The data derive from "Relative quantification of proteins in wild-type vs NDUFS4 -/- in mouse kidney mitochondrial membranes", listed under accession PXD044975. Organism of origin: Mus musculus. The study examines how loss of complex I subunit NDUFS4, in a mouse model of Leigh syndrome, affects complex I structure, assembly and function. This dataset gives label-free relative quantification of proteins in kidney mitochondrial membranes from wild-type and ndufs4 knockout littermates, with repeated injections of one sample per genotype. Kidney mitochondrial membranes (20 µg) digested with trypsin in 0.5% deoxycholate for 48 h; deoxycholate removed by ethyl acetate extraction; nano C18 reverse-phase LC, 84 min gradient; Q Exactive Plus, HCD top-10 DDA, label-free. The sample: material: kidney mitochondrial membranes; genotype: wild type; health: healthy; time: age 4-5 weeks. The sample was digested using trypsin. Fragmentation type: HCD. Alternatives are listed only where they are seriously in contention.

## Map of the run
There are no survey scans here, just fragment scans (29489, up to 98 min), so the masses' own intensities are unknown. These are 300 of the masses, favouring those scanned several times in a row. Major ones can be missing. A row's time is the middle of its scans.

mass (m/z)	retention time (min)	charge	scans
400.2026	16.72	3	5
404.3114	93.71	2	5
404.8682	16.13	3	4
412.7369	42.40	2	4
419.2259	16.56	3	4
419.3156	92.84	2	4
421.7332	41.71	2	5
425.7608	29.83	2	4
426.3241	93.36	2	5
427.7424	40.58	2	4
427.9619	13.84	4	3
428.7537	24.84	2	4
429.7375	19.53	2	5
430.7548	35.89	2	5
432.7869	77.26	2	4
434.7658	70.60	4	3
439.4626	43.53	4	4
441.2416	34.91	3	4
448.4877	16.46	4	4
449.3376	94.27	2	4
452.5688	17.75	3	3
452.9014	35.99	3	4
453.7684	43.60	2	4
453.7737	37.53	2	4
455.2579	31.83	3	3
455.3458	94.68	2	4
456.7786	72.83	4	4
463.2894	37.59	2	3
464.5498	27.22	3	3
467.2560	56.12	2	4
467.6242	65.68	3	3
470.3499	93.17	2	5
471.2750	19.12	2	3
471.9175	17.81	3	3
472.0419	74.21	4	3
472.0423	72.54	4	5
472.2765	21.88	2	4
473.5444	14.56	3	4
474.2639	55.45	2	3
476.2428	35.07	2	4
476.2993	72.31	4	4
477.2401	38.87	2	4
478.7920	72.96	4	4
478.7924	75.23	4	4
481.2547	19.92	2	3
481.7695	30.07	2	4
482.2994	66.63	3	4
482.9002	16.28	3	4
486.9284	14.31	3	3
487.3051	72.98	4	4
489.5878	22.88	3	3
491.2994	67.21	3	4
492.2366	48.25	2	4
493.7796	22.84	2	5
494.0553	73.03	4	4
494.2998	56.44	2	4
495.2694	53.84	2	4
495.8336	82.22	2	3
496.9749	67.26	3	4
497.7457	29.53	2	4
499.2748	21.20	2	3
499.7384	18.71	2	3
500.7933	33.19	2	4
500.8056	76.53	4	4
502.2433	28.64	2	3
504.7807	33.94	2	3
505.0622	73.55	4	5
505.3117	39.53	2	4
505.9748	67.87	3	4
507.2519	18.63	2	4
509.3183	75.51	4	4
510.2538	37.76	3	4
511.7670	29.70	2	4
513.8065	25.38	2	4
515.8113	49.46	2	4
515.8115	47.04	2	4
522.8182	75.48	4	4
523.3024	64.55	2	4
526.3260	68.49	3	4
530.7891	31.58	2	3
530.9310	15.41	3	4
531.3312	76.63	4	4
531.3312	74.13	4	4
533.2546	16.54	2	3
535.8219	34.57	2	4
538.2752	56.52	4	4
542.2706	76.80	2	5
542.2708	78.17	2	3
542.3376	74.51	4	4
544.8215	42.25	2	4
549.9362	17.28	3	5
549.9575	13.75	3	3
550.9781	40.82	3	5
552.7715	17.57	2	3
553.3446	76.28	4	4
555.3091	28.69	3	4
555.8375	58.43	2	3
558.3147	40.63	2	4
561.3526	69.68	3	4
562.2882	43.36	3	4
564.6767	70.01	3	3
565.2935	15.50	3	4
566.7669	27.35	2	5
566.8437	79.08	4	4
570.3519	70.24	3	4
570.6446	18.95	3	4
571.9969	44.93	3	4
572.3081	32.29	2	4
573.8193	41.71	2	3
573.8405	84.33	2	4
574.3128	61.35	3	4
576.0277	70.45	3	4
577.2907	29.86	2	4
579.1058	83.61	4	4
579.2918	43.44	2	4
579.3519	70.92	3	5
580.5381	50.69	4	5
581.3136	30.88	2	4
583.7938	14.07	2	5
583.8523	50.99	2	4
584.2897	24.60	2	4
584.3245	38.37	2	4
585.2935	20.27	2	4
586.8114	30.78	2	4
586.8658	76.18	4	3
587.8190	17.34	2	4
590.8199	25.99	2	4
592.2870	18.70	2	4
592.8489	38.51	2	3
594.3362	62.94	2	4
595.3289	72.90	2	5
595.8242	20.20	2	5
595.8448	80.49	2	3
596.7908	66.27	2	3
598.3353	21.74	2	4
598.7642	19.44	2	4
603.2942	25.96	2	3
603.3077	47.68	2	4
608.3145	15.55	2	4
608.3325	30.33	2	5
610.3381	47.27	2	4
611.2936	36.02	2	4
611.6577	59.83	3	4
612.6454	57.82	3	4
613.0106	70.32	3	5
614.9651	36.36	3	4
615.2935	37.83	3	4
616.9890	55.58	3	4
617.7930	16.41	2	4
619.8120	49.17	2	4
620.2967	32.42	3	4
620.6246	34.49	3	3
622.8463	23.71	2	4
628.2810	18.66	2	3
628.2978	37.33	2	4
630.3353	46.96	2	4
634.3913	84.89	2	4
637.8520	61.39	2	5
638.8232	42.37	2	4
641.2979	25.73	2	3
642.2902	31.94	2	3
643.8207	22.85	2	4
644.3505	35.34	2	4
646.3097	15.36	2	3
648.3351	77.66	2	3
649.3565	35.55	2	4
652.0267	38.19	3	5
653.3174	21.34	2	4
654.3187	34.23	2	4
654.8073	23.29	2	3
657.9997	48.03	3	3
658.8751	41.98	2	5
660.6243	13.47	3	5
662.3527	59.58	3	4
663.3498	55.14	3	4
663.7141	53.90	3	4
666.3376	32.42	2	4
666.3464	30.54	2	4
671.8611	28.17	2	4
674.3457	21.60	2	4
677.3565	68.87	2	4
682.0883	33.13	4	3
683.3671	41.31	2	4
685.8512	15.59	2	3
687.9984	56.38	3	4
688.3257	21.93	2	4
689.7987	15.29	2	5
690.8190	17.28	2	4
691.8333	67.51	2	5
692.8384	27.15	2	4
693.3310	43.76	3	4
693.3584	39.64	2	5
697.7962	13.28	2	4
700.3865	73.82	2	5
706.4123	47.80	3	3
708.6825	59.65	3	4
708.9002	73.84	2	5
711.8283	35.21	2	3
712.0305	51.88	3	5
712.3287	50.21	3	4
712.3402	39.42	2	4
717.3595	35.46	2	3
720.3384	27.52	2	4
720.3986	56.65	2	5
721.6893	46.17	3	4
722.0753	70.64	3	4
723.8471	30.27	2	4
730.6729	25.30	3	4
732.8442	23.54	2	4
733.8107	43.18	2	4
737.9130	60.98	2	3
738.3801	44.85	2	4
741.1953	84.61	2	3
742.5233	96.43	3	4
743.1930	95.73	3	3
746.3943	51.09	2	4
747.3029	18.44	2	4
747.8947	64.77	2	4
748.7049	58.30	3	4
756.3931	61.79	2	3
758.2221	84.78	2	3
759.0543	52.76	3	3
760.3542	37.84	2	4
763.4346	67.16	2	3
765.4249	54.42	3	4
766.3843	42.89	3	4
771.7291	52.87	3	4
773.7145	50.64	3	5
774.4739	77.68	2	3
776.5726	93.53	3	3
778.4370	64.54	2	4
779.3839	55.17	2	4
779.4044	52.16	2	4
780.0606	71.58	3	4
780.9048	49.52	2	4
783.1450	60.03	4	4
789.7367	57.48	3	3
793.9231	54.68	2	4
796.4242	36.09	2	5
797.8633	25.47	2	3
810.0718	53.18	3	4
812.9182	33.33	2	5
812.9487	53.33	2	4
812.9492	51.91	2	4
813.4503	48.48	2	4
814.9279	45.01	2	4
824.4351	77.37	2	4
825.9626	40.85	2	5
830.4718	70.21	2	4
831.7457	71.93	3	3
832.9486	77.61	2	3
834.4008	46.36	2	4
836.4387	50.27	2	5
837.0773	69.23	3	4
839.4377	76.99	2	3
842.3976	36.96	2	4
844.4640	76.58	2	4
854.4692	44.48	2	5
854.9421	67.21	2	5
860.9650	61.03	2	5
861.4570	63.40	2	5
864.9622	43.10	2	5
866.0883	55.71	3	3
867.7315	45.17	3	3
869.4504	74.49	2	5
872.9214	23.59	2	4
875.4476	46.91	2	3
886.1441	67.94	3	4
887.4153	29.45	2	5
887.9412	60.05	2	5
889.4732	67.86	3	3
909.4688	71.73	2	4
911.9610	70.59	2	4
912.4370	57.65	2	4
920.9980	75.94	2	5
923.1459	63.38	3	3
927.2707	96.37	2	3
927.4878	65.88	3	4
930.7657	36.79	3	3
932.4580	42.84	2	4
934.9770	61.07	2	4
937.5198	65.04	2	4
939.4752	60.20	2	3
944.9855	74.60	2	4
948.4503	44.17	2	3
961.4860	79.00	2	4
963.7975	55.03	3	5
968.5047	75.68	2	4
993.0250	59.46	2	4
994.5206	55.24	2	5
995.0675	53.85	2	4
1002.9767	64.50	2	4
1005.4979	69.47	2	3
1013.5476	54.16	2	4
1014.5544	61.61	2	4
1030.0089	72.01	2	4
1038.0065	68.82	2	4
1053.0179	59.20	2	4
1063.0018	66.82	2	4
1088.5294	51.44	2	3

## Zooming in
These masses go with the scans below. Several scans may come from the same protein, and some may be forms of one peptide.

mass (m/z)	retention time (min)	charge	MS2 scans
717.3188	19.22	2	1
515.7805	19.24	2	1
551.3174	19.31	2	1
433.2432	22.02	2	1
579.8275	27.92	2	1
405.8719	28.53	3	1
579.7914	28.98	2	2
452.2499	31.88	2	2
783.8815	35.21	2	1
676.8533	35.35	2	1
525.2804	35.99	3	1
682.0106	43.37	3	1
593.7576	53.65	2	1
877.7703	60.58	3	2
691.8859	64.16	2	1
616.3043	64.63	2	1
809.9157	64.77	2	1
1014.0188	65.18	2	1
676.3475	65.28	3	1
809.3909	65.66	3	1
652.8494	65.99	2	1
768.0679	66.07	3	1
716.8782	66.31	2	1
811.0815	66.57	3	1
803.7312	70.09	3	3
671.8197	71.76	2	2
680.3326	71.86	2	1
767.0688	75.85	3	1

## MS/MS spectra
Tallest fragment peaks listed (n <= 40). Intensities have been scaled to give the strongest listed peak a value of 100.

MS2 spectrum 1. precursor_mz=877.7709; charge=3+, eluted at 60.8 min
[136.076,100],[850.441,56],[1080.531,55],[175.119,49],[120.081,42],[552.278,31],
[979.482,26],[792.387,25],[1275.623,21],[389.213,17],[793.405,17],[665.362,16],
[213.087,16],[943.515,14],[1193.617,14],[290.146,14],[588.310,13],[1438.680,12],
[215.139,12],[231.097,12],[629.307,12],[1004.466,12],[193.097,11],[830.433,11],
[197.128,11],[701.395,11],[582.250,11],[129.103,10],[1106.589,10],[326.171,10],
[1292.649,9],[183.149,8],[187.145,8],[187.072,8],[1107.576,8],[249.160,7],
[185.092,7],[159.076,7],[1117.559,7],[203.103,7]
Peak assignments: y1 (175.119), y2 (290.146), y3 (389.213), y4 (552.278), y5 (665.362), y7 (850.441), y8 (979.482), y9 (1080.531), y10 (1193.617), b5 (582.250), b7 (792.387), b9 (1004.466), b10 (1117.559), b12 (1275.623), b13 (1438.680), y10-H2O 2+ (588.310), b12-H2O 2+ (629.307), internal TG (159.076), internal PD-CO (185.092), internal EG (187.072), internal IT-CO (187.145), internal IT-H2O (197.128), internal TE-CO (203.103), internal PD (213.087), internal IT (215.139), internal TE (231.097), internal IPD (326.171), immonium Y (136.076)
Sequences that fit:
  DDITHPIPDLTGYITEGQIYVDR - 0.99
From: V-type proton ATPase subunit B, brain isoform (Atp6v1b2, P62814)

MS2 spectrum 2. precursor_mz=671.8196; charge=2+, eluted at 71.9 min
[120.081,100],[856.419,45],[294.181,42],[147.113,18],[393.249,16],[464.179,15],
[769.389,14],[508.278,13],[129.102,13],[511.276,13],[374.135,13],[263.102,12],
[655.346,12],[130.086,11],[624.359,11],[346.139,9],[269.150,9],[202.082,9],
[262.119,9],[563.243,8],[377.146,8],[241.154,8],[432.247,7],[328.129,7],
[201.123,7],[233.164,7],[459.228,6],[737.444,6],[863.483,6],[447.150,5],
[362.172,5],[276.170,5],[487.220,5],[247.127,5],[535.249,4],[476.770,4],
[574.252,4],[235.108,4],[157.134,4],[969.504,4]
Peak assignments: y1 (147.113), y2 (294.181), y3 (393.249), y4 (508.278), y5 (655.346), y6 (769.389), y7 (856.419), y8 (969.504), b3 (374.135), b4 (487.220), b5 (574.252), y1-H2O (129.102), y1-NH3 (130.086), y2-H2O (276.170), a3 (346.139), internal LS (201.123), internal SN (202.082), internal DF-CO (235.108), internal NF (262.119), internal DF (263.102), internal FDV (362.172), internal NFD (377.146), internal SNFD (464.179), immonium F (120.081)
Sequences that fit:
  [Gln->pyro-Glu]-QDFLSNFDVFK - 0.99
From: Sodium-coupled monocarboxylate transporter 1 (Slc5a8, Q8BYF6)

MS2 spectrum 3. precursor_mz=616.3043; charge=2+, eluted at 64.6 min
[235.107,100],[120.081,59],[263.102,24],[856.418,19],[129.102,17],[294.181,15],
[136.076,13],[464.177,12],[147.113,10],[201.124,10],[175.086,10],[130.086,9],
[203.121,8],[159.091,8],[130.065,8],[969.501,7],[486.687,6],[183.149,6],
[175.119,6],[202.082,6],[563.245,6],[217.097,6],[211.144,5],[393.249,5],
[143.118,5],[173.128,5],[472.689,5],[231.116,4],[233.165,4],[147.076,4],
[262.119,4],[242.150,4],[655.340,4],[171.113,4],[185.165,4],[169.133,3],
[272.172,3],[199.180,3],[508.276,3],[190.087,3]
Relative to scan 2, this peptide measures about 111.03 Da lighter. The peaks in common include scan 2's y1, y2, y3, y4, y5, y7 and y8. Shifted by that mass: that scan's b3 to 263.102 (b2 here).
Peak assignments: y1 (147.113), y2 (294.181), y3 (393.249), y4 (508.276), y5 (655.340), y7 (856.418), y8 (969.501), b2 (263.102), y1-H2O (129.102), y1-NH3 (130.086), a2 (235.107), internal LS-CO (173.128), internal LS (201.124), internal SN (202.082), internal NF (262.119), internal SNFD (464.177), immonium F (120.081)
Sequences that fit:
  DFLSNFDVFK - 0.99
From: Sodium-coupled monocarboxylate transporter 1 (Slc5a8, Q8BYF6)

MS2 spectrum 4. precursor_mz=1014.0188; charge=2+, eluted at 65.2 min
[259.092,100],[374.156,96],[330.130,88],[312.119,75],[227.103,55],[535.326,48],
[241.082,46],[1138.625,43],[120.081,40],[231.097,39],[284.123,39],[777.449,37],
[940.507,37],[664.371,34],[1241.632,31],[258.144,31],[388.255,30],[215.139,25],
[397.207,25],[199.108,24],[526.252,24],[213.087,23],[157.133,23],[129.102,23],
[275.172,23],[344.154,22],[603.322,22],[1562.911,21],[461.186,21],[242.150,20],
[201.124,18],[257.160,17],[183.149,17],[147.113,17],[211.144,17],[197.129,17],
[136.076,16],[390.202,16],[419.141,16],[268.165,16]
Peak assignments: y1 (147.113), y2 (275.172), y3 (388.255), y4 (535.326), y5 (664.371), y6 (777.449), y7 (940.507), b2 (259.092), b3 (330.130), y1-H2O (129.102), y2-H2O (257.160), y2-NH3 (258.144), b2-H2O (241.082), b3-H2O (312.119), b5-H2O (526.252), a2 (231.097), internal LT-H2O (197.129), internal LT (215.139), internal LQ (242.150), internal LEF (390.202), internal TSDD (419.141), immonium F (120.081), immonium Y (136.076)
Sequences that fit:
  EEALTSDDLLYLEFLQK - 0.99
From: V-type proton ATPase subunit B, brain isoform (Atp6v1b2, P62814)

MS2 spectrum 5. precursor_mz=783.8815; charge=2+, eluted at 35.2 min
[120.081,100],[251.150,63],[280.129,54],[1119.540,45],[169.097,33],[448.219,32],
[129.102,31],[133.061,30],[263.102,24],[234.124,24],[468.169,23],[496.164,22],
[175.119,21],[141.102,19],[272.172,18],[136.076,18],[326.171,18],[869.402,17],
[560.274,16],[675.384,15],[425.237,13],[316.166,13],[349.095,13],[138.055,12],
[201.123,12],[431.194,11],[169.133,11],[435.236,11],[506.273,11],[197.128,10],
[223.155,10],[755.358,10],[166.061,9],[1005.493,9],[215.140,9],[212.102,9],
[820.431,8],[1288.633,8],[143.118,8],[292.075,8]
Peak assignments: y1 (133.061), y2 (280.129), y4 (448.219), b2 (251.150), b6 (675.384), b10 (1005.493), b11 (1119.540), b11 2+ (560.274), y2-NH3 (263.102), y4-NH3 (431.194), a2 (223.155), internal PA-CO (141.102), internal PA (169.097), internal PV-CO (169.133), internal PV (197.128), internal NP (212.102), internal PAF (316.166), internal PVE (326.171), internal PVEV (425.237), immonium F (120.081)
Sequences that fit:
  LHPVEVGGTDNPAFN - 0.90
From: Sodium-coupled monocarboxylate transporter 1 (Slc5a8, Q8BYF6)

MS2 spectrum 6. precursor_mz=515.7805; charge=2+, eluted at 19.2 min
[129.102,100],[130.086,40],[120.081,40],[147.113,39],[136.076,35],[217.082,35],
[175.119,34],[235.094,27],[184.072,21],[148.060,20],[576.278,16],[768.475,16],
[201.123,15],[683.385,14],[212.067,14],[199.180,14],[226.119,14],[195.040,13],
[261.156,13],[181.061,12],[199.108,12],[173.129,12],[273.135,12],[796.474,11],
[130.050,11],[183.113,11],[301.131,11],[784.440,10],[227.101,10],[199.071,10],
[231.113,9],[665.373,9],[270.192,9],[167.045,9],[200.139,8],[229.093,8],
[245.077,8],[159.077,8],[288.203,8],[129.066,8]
Peak assignments: y1 (148.060), y2 (235.094), b2 (270.192), b6 (683.385), b7 (796.474), y1-H2O (130.050), y2-H2O (217.082), b6-H2O (665.373), a7 (768.475)
Sequences that fit:
  RIPQSTLSE - 0.99
From: V-type proton ATPase subunit B, brain isoform (Atp6v1b2, P62814)

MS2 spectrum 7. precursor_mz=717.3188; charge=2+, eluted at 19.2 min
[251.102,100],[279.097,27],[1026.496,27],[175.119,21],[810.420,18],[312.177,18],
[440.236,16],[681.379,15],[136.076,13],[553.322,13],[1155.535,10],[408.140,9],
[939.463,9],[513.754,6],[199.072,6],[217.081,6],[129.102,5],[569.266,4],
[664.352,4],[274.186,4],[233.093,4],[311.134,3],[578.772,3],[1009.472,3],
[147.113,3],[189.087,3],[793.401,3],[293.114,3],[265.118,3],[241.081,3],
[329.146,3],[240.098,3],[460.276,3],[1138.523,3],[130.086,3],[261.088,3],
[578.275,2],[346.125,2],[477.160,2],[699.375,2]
Peak assignments: y1 (175.119), y2 (312.177), y3 (440.236), y4 (553.322), y5 (681.379), y6 (810.420), y7 (939.463), y8 (1026.496), y8 2+ (513.754), y9 (1155.535), y9 2+ (578.275), b2 (279.097), b3 (408.140), y5-NH3 (664.352), y6-NH3 (793.401), y8-NH3 (1009.472), y9-H2O 2+ (569.266), b2-H2O (261.088), b4-H2O (477.160), a2 (251.102), internal ES-CO (189.087), internal ES-H2O (199.072), internal ES (217.081), internal YE-CO (265.118), internal YE (293.114), internal ESE (346.125), immonium Y (136.076), y9 2+ iso1 (578.772)
Sequences that fit:
  DYESEEQLQHR - 0.99
From: Ubiquinone biosynthesis protein COQ9, mitochondrial (Coq9, Q8K1Z0)

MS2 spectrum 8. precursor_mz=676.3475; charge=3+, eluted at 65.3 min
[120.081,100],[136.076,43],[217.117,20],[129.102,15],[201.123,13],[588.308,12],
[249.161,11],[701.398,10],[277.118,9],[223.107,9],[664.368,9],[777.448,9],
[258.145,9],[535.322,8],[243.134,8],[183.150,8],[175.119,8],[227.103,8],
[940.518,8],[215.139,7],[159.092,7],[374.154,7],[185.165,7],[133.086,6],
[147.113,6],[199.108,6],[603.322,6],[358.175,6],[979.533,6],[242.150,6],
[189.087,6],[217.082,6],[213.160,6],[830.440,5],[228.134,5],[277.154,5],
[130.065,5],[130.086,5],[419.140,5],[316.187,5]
Same neutral mass as scan 4, at another charge and at about the same time. Shared peaks include that scan's y1, y4, y5, y6 and y7.
Peak assignments: y1 (147.113), y4 (535.322), y5 (664.368), y6 (777.448), y7 (940.518), y1-H2O (129.102), y1-NH3 (130.086), y2-NH3 (258.145), internal TS (189.087), internal LT (215.139), internal LQ (242.150), internal LE (243.134), internal LY-CO (249.161), internal EF (277.118), internal LY (277.154), internal TSDD (419.140), immonium F (120.081), immonium Y (136.076)
Sequences that fit:
  EEALTSDDLLYLEFLQK - 0.90
From: V-type proton ATPase subunit B, brain isoform (Atp6v1b2, P62814)

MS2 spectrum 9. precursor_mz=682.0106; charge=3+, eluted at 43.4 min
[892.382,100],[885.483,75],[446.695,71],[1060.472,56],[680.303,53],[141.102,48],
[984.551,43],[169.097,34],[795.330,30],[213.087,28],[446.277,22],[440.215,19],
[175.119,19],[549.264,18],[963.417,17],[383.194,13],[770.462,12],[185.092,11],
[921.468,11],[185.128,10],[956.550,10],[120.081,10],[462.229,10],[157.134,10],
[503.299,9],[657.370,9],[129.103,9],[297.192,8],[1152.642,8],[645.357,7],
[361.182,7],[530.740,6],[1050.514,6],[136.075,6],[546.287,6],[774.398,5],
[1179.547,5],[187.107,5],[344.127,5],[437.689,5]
Peak assignments: y1 (175.119), y3 (361.182), y4 (462.229), y5 (549.264), y6 (680.303), y7 (795.330), y8 (892.382), y8 2+ (446.695), y9 (963.417), y10 (1060.472), y10 2+ (530.740), b4 (446.277), b5 (503.299), b7 (657.370), b8 (770.462), b9 (885.483), b10 (984.551), b12 (1152.642), y8-H2O 2+ (437.689), b2-NH3 (169.097), a10 (956.550), internal PD-CO (185.092), internal PD (213.087), internal PDM (344.127), internal PGID (383.194), immonium F (120.081)
Sequences that fit:
  KGFIGPGIDVPAPDMSTGER - 0.99
From: Glutamate dehydrogenase 1, mitochondrial (Glud1, P26443)
Another precursor seems to contribute: IAEEFEVELER (2+), giving b2 (185.128), y4 (546.287), y5 (645.357), y6 (774.398), y7 (921.468), y8 (1050.514), y9 (1179.547)

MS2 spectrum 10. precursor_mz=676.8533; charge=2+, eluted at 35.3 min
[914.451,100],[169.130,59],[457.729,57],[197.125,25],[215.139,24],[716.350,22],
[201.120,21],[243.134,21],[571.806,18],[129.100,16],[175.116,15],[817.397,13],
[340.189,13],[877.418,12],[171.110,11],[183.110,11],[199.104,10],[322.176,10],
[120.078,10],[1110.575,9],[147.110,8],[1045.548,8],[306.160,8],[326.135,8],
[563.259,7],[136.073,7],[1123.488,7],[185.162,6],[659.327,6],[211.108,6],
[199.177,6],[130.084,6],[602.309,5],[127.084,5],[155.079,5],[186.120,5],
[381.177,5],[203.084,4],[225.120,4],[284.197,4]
Peak assignments: y1 (175.116), y6 (602.309), y7 (659.327), y8 (716.350), y9 (817.397), y10 (914.451), y10 2+ (457.729), y12 (1110.575), b2 (243.134), b3 (340.189), b2-H2O (225.120), b3-H2O (322.176), a2 (215.139), internal MA (203.084)
Sequences that fit:
  ELPVPTGGPMAGAR - 0.99
From: V-type proton ATPase subunit B, brain isoform (Atp6v1b2, P62814)

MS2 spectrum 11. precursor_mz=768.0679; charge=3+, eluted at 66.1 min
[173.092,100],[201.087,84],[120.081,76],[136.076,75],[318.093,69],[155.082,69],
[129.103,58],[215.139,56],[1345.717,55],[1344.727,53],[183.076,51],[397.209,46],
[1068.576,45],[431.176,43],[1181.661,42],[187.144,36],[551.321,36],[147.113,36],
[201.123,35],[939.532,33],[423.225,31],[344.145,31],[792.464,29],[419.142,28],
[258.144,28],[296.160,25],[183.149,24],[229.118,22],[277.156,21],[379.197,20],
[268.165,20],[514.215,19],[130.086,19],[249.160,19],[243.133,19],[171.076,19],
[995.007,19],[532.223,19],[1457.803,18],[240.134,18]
Peak assignments: y1 (147.113), y3 (423.225), y4 (551.321), y6 (792.464), y7 (939.532), y8 (1068.576), y9 (1181.661), y10 (1344.727), y11 (1457.803), b2 (201.087), y1-H2O (129.103), y1-NH3 (130.086), y2-H2O (258.144), b2-H2O (183.076), b3-H2O (296.160), b4-H2O (397.209), a2 (173.092), internal LT-CO (187.144), internal DL-CO (201.123), internal LT (215.139), internal DL (229.118), internal LE (243.133), internal LY-CO (249.160), internal LY (277.156), internal SDD (318.093), internal DDL (344.145), internal TSDD (419.142), internal SDDL (431.176), immonium F (120.081), immonium Y (136.076)
Sequences that fit:
  EALTSDDLLYLEFLQKFEK - 0.99
From: V-type proton ATPase subunit B, brain isoform (Atp6v1b2, P62814)

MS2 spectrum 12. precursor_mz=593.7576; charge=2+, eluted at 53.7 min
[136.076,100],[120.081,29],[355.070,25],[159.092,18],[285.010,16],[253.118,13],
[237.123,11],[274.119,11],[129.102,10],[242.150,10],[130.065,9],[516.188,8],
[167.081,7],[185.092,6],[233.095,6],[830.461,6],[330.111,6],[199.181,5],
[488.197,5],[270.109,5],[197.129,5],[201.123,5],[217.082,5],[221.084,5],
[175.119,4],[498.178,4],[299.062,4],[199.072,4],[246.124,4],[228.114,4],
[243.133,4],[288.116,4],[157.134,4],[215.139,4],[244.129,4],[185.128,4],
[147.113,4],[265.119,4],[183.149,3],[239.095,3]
Peak assignments: y2 (253.118), b3-H2O (330.111), b4-H2O (516.188), a2 (233.095), immonium Y (136.076), immonium W (159.092)
Sequences that fit:
  EMSWIADTYA - 0.55
From: Glutamate dehydrogenase 1, mitochondrial (Glud1, P26443), if the peptide is right

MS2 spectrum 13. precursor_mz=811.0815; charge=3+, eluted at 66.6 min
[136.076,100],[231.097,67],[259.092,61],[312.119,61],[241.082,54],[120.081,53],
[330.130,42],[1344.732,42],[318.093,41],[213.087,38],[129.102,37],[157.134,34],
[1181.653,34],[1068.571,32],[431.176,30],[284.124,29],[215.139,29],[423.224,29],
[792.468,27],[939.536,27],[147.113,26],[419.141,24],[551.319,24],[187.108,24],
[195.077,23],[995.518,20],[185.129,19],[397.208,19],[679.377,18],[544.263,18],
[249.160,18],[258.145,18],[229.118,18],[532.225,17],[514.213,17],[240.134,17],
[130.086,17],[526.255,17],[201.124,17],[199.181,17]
Compared with scan 11, the neutral mass is about 129.04 Da heavier. Recurring here: that scan's y1, y3, y4, y6, y7, y8, y9 and y10. Shifted by that mass: scan 11's b2 to 330.130 (b3 here).
Peak assignments: y1 (147.113), y3 (423.224), y4 (551.319), y5 (679.377), y6 (792.468), y7 (939.536), y8 (1068.571), y9 (1181.653), y10 (1344.732), b2 (259.092), b3 (330.130), b5 (544.263), y1-H2O (129.102), y1-NH3 (130.086), y2-H2O (258.145), b2-H2O (241.082), b3-H2O (312.119), b5-H2O (526.255), a2 (231.097), internal AL-CO (157.134), internal AL (185.129), internal DL-CO (201.124), internal LT (215.139), internal DL (229.118), internal SDD (318.093), internal TSDD (419.141), internal SDDL (431.176), immonium F (120.081), immonium Y (136.076)
Sequences that fit:
  EEALTSDDLLYLEFLQKFEK - 0.99
From: V-type proton ATPase subunit B, brain isoform (Atp6v1b2, P62814)

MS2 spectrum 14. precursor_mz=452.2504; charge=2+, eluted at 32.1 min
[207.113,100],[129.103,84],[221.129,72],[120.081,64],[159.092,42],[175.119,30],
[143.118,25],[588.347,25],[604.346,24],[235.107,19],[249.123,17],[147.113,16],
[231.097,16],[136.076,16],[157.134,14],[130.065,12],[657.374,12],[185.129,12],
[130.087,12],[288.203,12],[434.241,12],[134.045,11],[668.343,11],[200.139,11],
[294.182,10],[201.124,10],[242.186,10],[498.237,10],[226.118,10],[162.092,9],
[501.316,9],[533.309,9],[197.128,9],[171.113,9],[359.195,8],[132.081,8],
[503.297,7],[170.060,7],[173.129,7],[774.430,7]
Peak assignments: y1 (134.045), b5 (503.297), b7 (657.374), immonium F (120.081)
Sequences that fit:
  KGFIGPGID - 0.70
From: Glutamate dehydrogenase 1, mitochondrial (Glud1, P26443), if the peptide is right

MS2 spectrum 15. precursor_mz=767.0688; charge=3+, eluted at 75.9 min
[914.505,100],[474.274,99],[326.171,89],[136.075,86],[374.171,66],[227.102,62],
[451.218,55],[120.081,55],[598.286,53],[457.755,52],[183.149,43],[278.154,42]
Peak assignments: y2 (278.154), y4 (474.274), y8 (914.505), y8 2+ (457.755), b4 (451.218), b5 (598.286), internal PE (227.102), internal PLD (326.171), internal PEF (374.171), immonium F (120.081), immonium Y (136.075)
Sequences that fit:
  [Gln->pyro-Glu]-QLPEFVPLDYSIPTEIPVMK - 0.90
From: Large ribosomal subunit protein mL65 (Mrps30, Q9D0G0)

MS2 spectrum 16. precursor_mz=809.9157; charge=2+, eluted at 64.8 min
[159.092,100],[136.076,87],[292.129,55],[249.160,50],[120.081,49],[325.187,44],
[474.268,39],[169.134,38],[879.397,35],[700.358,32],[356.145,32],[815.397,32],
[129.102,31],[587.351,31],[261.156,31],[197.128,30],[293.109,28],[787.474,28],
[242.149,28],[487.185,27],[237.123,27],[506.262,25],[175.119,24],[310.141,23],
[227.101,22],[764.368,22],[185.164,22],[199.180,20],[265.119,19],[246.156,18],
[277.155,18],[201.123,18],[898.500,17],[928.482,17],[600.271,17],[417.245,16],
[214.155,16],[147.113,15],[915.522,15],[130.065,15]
Peak assignments: y1 (147.113), y2 (261.156), y4 (417.245), y5 (474.268), y6 (587.351), y8 (787.474), y9 (915.522), y1-H2O (129.102), y9-NH3 (898.500), immonium W (159.092)
Sequences that fit:
  MDWGTLQSILGGVNK - 0.99
From: Gap junction beta-2 protein (Gjb2, Q00977)

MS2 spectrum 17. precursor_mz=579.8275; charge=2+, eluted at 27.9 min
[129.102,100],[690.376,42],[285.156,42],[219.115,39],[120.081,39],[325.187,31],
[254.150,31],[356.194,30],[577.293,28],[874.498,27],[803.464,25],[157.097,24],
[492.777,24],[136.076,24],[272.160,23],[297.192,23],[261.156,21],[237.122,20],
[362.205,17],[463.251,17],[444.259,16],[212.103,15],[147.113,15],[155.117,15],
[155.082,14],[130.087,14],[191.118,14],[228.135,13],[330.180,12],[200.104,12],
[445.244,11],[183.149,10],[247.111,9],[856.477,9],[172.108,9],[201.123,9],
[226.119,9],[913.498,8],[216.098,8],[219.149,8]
Peak assignments: y1 (147.113), y2 (261.156), y3 (362.205), y4 (463.251), y5 (577.293), y6 (690.376), y7 (803.464), y8 (874.498), b2 (157.097), b3 (285.156), b4 (356.194), y1-NH3 (130.087), y4-H2O (445.244), y9-H2O 2+ (492.777), a2 (129.102), internal QA-CO (172.108), internal QA (200.104), internal NT (216.098), internal VQ (228.135)
Sequences that fit:
  GVQAILNTTNK - 0.99
From: Dehydrogenase/reductase SDR family member 1 (Dhrs1, Q99L04)

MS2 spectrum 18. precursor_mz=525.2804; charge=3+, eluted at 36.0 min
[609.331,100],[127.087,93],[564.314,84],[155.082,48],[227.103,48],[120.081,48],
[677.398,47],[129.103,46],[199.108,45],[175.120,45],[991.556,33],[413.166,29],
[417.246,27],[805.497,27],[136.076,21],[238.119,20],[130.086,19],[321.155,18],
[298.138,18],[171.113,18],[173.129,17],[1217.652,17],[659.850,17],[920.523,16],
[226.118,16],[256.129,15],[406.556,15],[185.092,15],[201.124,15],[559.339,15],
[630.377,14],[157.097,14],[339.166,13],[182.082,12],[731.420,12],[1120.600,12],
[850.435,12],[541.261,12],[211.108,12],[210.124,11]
Peak assignments: y1 (175.120), y3 (417.246), y4 (564.314), y5 (677.398), y6 (805.497), y7 (920.523), y8 (991.556), y9 (1120.600), y10 (1217.652), y10 2+ (609.331), y11 2+ (659.850), b2 (155.082), b3 (256.129), b3-H2O (238.119), b4-H2O (339.166), a2 (127.087), internal PT-CO (171.113), internal PT (199.108), internal PE (227.103), internal PEA (298.138), internal PEAD (413.166), internal PEADK (541.261), immonium F (120.081)
Sequences that fit:
  GPTTPEADKIFLER - 0.99
From: Glutamate dehydrogenase 1, mitochondrial (Glud1, P26443)

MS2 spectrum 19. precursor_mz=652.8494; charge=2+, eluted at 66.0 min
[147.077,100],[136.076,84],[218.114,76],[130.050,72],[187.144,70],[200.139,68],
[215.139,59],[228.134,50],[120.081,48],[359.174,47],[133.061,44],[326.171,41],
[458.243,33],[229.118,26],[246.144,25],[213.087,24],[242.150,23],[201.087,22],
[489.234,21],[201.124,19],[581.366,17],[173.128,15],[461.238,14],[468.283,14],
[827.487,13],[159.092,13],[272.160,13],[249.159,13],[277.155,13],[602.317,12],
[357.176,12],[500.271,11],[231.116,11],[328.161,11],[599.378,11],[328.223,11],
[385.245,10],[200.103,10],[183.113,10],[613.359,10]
Peak assignments: y1 (133.061), y2 (246.144), b2 (228.134), b3 (359.174), b4 (458.243), y2-NH3 (229.118), a2 (200.139), internal IPD (326.171), internal PDLY (489.234), internal PDLYL (602.317), immonium Y (136.076)
Sequences that fit:
  NIMVIPDLYLN - 0.98
From: Glutamate dehydrogenase 1, mitochondrial (Glud1, P26443)

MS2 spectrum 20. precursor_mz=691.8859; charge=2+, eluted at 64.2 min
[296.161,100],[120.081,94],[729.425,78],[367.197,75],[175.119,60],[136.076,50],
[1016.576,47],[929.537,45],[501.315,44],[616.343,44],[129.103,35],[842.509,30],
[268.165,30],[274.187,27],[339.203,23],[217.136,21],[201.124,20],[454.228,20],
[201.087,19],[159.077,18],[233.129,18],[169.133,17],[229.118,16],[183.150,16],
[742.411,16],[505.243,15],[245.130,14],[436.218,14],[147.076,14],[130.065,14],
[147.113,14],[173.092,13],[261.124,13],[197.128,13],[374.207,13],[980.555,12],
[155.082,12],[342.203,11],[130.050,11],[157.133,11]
Peak assignments: y1 (175.119), y2 (274.187), y4 (501.315), y5 (616.343), y6 (729.425), y7 (842.509), y8 (929.537), y9 (1016.576), b3 (296.161), b4 (367.197), b5 (454.228), b5-H2O (436.218), a2 (155.082), a3 (268.165), a4 (339.203), internal AS (159.077), internal SI (201.124), internal LD (229.118), internal ILD (342.203)
Sequences that fit:
  [Gln->pyro-Glu]-QALASSILDQVVR - 0.99
From: Large ribosomal subunit protein mL65 (Mrps30, Q9D0G0)

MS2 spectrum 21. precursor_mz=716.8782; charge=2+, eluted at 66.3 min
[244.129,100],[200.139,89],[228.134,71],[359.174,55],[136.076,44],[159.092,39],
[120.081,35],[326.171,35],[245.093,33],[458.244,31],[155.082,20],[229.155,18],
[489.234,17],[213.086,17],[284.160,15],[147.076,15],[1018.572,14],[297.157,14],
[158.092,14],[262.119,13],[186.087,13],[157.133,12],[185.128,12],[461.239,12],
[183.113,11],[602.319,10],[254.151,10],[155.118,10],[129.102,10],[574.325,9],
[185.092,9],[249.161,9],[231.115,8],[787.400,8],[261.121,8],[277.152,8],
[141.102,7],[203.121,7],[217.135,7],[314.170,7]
Against scan 19, this peptide measures about 128.06 Da heavier. Shared peaks include scan 19's b2, b3 and b4. Moved by the same mass: scan 19's y1 to 261.121 (y3 here).
Peak assignments: y2 (147.076), y3 (261.121), b2 (228.134), b3 (359.174), b4 (458.244), a2 (200.139), internal IPD (326.171), internal PDLY (489.234), internal PDLYL (602.319), immonium Y (136.076)
Sequences that fit:
  NIMVIPDLYLNAG - 0.60
From: Glutamate dehydrogenase 1, mitochondrial (Glud1, P26443), if the peptide is right

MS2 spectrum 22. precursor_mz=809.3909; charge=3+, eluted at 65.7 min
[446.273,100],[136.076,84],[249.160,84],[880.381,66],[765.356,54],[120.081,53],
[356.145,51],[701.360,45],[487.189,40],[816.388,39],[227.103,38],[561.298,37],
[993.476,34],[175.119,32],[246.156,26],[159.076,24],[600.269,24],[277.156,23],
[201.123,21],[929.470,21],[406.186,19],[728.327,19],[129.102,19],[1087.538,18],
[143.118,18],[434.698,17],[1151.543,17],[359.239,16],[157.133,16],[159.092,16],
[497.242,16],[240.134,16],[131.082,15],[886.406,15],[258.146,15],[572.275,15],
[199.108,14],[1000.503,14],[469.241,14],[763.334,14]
Peak assignments: y1 (175.119), y2 (246.156), y3 (359.239), y4 (446.273), y5 (561.298), y7 (765.356), y8 (880.381), y9 (993.476), y9 2+ (497.242), y11 (1151.543), b2 (277.156), b6 (763.334), y7-CH4SO (701.360), y8-CH4SO (816.388), y9-CH4SO (929.470), y10-CH4SO (1000.503), y11-CH4SO (1087.538), a2 (249.160), internal TG-CO (131.082), internal TG (159.076), internal PE-CO (199.108), internal IS (201.123), internal PE (227.103), internal GIS-H2O (240.134), internal GIS (258.146), internal PEE (356.145), internal PEEM (487.189), internal PEEMI (600.269), internal PEEMIQ (728.327), immonium Y (136.076)
Sequences that fit:
  IYPEEMIQTGISAIDGM[Oxidation]N[Deamidated]SIAR - 0.99
From: V-type proton ATPase subunit B, brain isoform (Atp6v1b2, P62814)

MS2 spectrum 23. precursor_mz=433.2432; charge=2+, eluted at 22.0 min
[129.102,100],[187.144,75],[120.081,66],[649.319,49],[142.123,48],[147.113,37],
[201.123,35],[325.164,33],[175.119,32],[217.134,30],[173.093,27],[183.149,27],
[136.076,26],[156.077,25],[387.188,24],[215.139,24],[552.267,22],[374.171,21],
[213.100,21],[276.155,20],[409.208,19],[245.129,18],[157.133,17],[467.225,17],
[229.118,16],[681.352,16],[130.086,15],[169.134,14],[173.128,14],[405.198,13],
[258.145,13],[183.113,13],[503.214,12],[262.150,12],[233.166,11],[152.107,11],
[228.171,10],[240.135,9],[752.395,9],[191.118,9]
Peak assignments: y1 (175.119), y3 (467.225), y5 (681.352), y6 (752.395), a2 (157.133), immonium Y (136.076)
Sequences that fit:
  LATIYER - 0.75
From: V-type proton ATPase subunit B, brain isoform (Atp6v1b2, P62814) (or a close relative), if the peptide is right

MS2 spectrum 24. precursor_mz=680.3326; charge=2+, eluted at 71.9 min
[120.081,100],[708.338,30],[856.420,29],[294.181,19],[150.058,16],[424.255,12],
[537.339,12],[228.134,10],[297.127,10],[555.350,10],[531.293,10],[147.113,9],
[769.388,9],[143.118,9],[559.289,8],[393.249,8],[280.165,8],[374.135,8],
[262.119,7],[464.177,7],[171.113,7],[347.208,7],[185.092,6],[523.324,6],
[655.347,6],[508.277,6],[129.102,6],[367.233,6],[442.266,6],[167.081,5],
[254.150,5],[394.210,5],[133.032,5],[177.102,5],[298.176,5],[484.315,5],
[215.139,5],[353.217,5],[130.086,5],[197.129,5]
Compared with scan 2, the neutral mass is about 17.03 Da heavier. Recurring here: scan 2's y1, y2, y3, y4, y5, y6 and y7.
Peak assignments: y1 (147.113), y2 (294.181), y3 (393.249), y4 (508.277), y5 (655.347), y6 (769.388), y7 (856.420), y1-H2O (129.102), y1-NH3 (130.086), b3-NH3 (374.135), internal NF (262.119), internal SNFD (464.177), immonium F (120.081)
Sequences that fit:
  QDFLSNFDVFK - 0.99
From: Sodium-coupled monocarboxylate transporter 1 (Slc5a8, Q8BYF6)

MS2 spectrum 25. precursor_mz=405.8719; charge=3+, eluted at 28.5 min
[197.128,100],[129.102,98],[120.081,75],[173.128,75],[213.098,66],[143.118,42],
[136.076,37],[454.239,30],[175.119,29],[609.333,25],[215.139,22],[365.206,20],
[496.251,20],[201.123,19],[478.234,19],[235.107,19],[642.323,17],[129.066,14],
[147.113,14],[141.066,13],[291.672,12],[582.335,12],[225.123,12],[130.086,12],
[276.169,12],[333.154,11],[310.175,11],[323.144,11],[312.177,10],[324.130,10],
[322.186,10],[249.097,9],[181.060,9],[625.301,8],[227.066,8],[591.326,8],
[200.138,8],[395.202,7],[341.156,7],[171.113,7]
Peak assignments: y2 (213.098), y3 (341.156), y4 (454.239), y5 (582.335), y5 2+ (291.672), y6 2+ (365.206), y3-H2O (323.144), y3-NH3 (324.130), y8-H2O 2+ (478.234), b2-H2O (225.123), a2 (215.139), immonium F (120.081)
Sequences that fit:
  ELEDFKLQHG - 0.99
From: Glutamate dehydrogenase 1, mitochondrial (Glud1, P26443)

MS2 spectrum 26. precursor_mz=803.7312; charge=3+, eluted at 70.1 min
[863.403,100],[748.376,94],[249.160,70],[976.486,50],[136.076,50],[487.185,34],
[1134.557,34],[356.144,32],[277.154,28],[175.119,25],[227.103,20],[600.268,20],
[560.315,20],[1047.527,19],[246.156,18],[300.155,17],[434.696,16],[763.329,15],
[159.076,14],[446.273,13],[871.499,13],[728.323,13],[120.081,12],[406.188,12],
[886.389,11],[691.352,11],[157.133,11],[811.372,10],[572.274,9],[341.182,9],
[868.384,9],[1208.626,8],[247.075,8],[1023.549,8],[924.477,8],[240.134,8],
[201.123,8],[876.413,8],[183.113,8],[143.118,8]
Compared with scan 22, this peptide measures about 16.98 Da lighter. Shared peaks include that scan's b2, b6, y1, y2 and y4. Moved by the same mass: scan 22's y7 to 748.376, y8 to 863.403, y9 to 976.486, y11 to 1134.557.
Peak assignments: y1 (175.119), y2 (246.156), y4 (446.273), y5 (560.315), y6 (691.352), y7 (748.376), y8 (863.403), y9 (976.486), y10 (1047.527), y11 (1134.557), b2 (277.154), b6 (763.329), b7 (876.413), a2 (249.160), internal TG (159.076), internal IS-H2O (183.113), internal IS (201.123), internal PE (227.103), internal AID (300.155), internal PEE (356.144), internal PEEM (487.185), internal PEEMI (600.268), internal PEEMIQ (728.323), immonium Y (136.076)
Sequences that fit:
  IYPEEMIQTGISAIDGMNSIAR - 0.99
From: V-type proton ATPase subunit B, brain isoform (Atp6v1b2, P62814)

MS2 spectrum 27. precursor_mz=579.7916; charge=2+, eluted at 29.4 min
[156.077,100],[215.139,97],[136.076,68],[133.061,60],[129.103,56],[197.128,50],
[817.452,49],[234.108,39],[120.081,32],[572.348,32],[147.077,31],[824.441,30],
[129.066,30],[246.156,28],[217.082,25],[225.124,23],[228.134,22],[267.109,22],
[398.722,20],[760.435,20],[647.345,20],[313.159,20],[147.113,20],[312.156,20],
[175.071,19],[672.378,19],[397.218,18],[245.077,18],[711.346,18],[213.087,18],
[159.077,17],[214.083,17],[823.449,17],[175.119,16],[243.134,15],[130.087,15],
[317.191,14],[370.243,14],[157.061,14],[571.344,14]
Peak assignments: y1 (156.077), y3 (397.218), y5 (672.378), b2 (243.134), y2-NH3 (267.109), b2-H2O (225.124), a2 (215.139), internal KLQ (370.243), immonium F (120.081)
Sequences that fit:
  ELEDFKLQH - 0.95
From: Glutamate dehydrogenase 1, mitochondrial (Glud1, P26443)

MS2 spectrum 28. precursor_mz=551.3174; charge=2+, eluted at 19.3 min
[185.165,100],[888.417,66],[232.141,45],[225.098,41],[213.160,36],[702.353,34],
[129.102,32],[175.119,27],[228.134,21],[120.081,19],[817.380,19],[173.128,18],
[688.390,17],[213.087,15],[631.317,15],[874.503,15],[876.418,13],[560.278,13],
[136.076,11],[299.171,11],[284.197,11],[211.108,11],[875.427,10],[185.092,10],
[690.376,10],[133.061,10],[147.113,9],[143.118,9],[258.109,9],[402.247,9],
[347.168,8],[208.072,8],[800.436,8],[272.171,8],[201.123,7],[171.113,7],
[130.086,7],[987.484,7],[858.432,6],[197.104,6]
Relative to scan 17, this peptide measures about 57.02 Da lighter. Shared peaks include scan 17's y1, y6 and y8. Shifted by that mass: scan 17's b3 to 228.134 (b2 here), b4 to 299.171 (b3 here).
Peak assignments: y1 (147.113), y6 (690.376), y8 (874.503), b2 (228.134), b3 (299.171), y1-H2O (129.102), y1-NH3 (130.086), b2-NH3 (211.108)
Sequences that fit:
  VQAILNTTNK - 0.75
From: Dehydrogenase/reductase SDR family member 1 (Dhrs1, Q99L04), if the peptide is right

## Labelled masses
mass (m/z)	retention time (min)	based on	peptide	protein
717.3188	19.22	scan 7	DYESEEQLQHR	Coq9
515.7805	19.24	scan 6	RIPQSTLSE	Atp6v1b2
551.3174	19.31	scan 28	VQAILNTTNK (uncertain)	Dhrs1, if the peptide is right
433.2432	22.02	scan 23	LATIYER (uncertain)	Atp6v1b2 (or a close relative), if the peptide is right
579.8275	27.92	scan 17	GVQAILNTTNK	Dhrs1
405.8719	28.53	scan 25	ELEDFKLQHG	Glud1
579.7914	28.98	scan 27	ELEDFKLQH	Glud1
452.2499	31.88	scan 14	KGFIGPGID (uncertain)	Glud1, if the peptide is right
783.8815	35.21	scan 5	LHPVEVGGTDNPAFN	Slc5a8
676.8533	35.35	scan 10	ELPVPTGGPMAGAR	Atp6v1b2
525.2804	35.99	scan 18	GPTTPEADKIFLER	Glud1
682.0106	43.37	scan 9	KGFIGPGIDVPAPDMSTGER	Glud1
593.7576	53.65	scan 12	EMSWIADTYA (uncertain)	Glud1, if the peptide is right
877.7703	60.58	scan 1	DDITHPIPDLTGYITEGQIYVDR	Atp6v1b2
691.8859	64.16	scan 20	[Gln->pyro-Glu]-QALASSILDQVVR	Mrps30
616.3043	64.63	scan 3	DFLSNFDVFK	Slc5a8
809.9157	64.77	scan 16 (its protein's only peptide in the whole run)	MDWGTLQSILGGVNK	Gjb2 (rests on one peptide)
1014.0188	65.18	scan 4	EEALTSDDLLYLEFLQK	Atp6v1b2
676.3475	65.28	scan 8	EEALTSDDLLYLEFLQK	Atp6v1b2
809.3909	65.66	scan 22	IYPEEMIQTGISAIDGM[Oxidation]N[Deamidated]SIAR	Atp6v1b2
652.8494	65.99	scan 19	NIMVIPDLYLN	Glud1
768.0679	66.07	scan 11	EALTSDDLLYLEFLQKFEK	Atp6v1b2
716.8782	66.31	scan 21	NIMVIPDLYLNAG (uncertain)	Glud1, if the peptide is right
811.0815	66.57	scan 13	EEALTSDDLLYLEFLQKFEK	Atp6v1b2
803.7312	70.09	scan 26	IYPEEMIQTGISAIDGMNSIAR	Atp6v1b2
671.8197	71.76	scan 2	[Gln->pyro-Glu]-QDFLSNFDVFK	Slc5a8
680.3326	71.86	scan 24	QDFLSNFDVFK	Slc5a8
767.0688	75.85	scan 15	[Gln->pyro-Glu]-QLPEFVPLDYSIPTEIPVMK	Mrps30

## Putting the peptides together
- Scans 1, 4, 6, 8, 10, 11, 13, 22 and 26: 7 peptides of V-type proton ATPase subunit B, brain isoform (Atp6v1b2, P62814). These scans cover residues 16-29, 164-185, 359-381, 441-460 and 494-502 of its 511 residues. Scan 23 may belong here too.
- Scans 2, 3, 5 and 24: 3 peptides of Sodium-coupled monocarboxylate transporter 1 (Slc5a8, Q8BYF6). These scans cover residues 559-569 and 579-593 of its 611 residues.
- Scans 9, 18, 19, 25 and 27: 5 peptides of Glutamate dehydrogenase 1, mitochondrial (Glud1, P26443). These scans cover residues 212-231, 347-356 and 407-431 of its 558 residues. Scans 12, 14 and 21 may belong here too.
- Scans 15 and 20: 2 peptides of Large ribosomal subunit protein mL65 (Mrps30, Q9D0G0). These scans cover residues 164-176 and 240-259 of its 442 residues.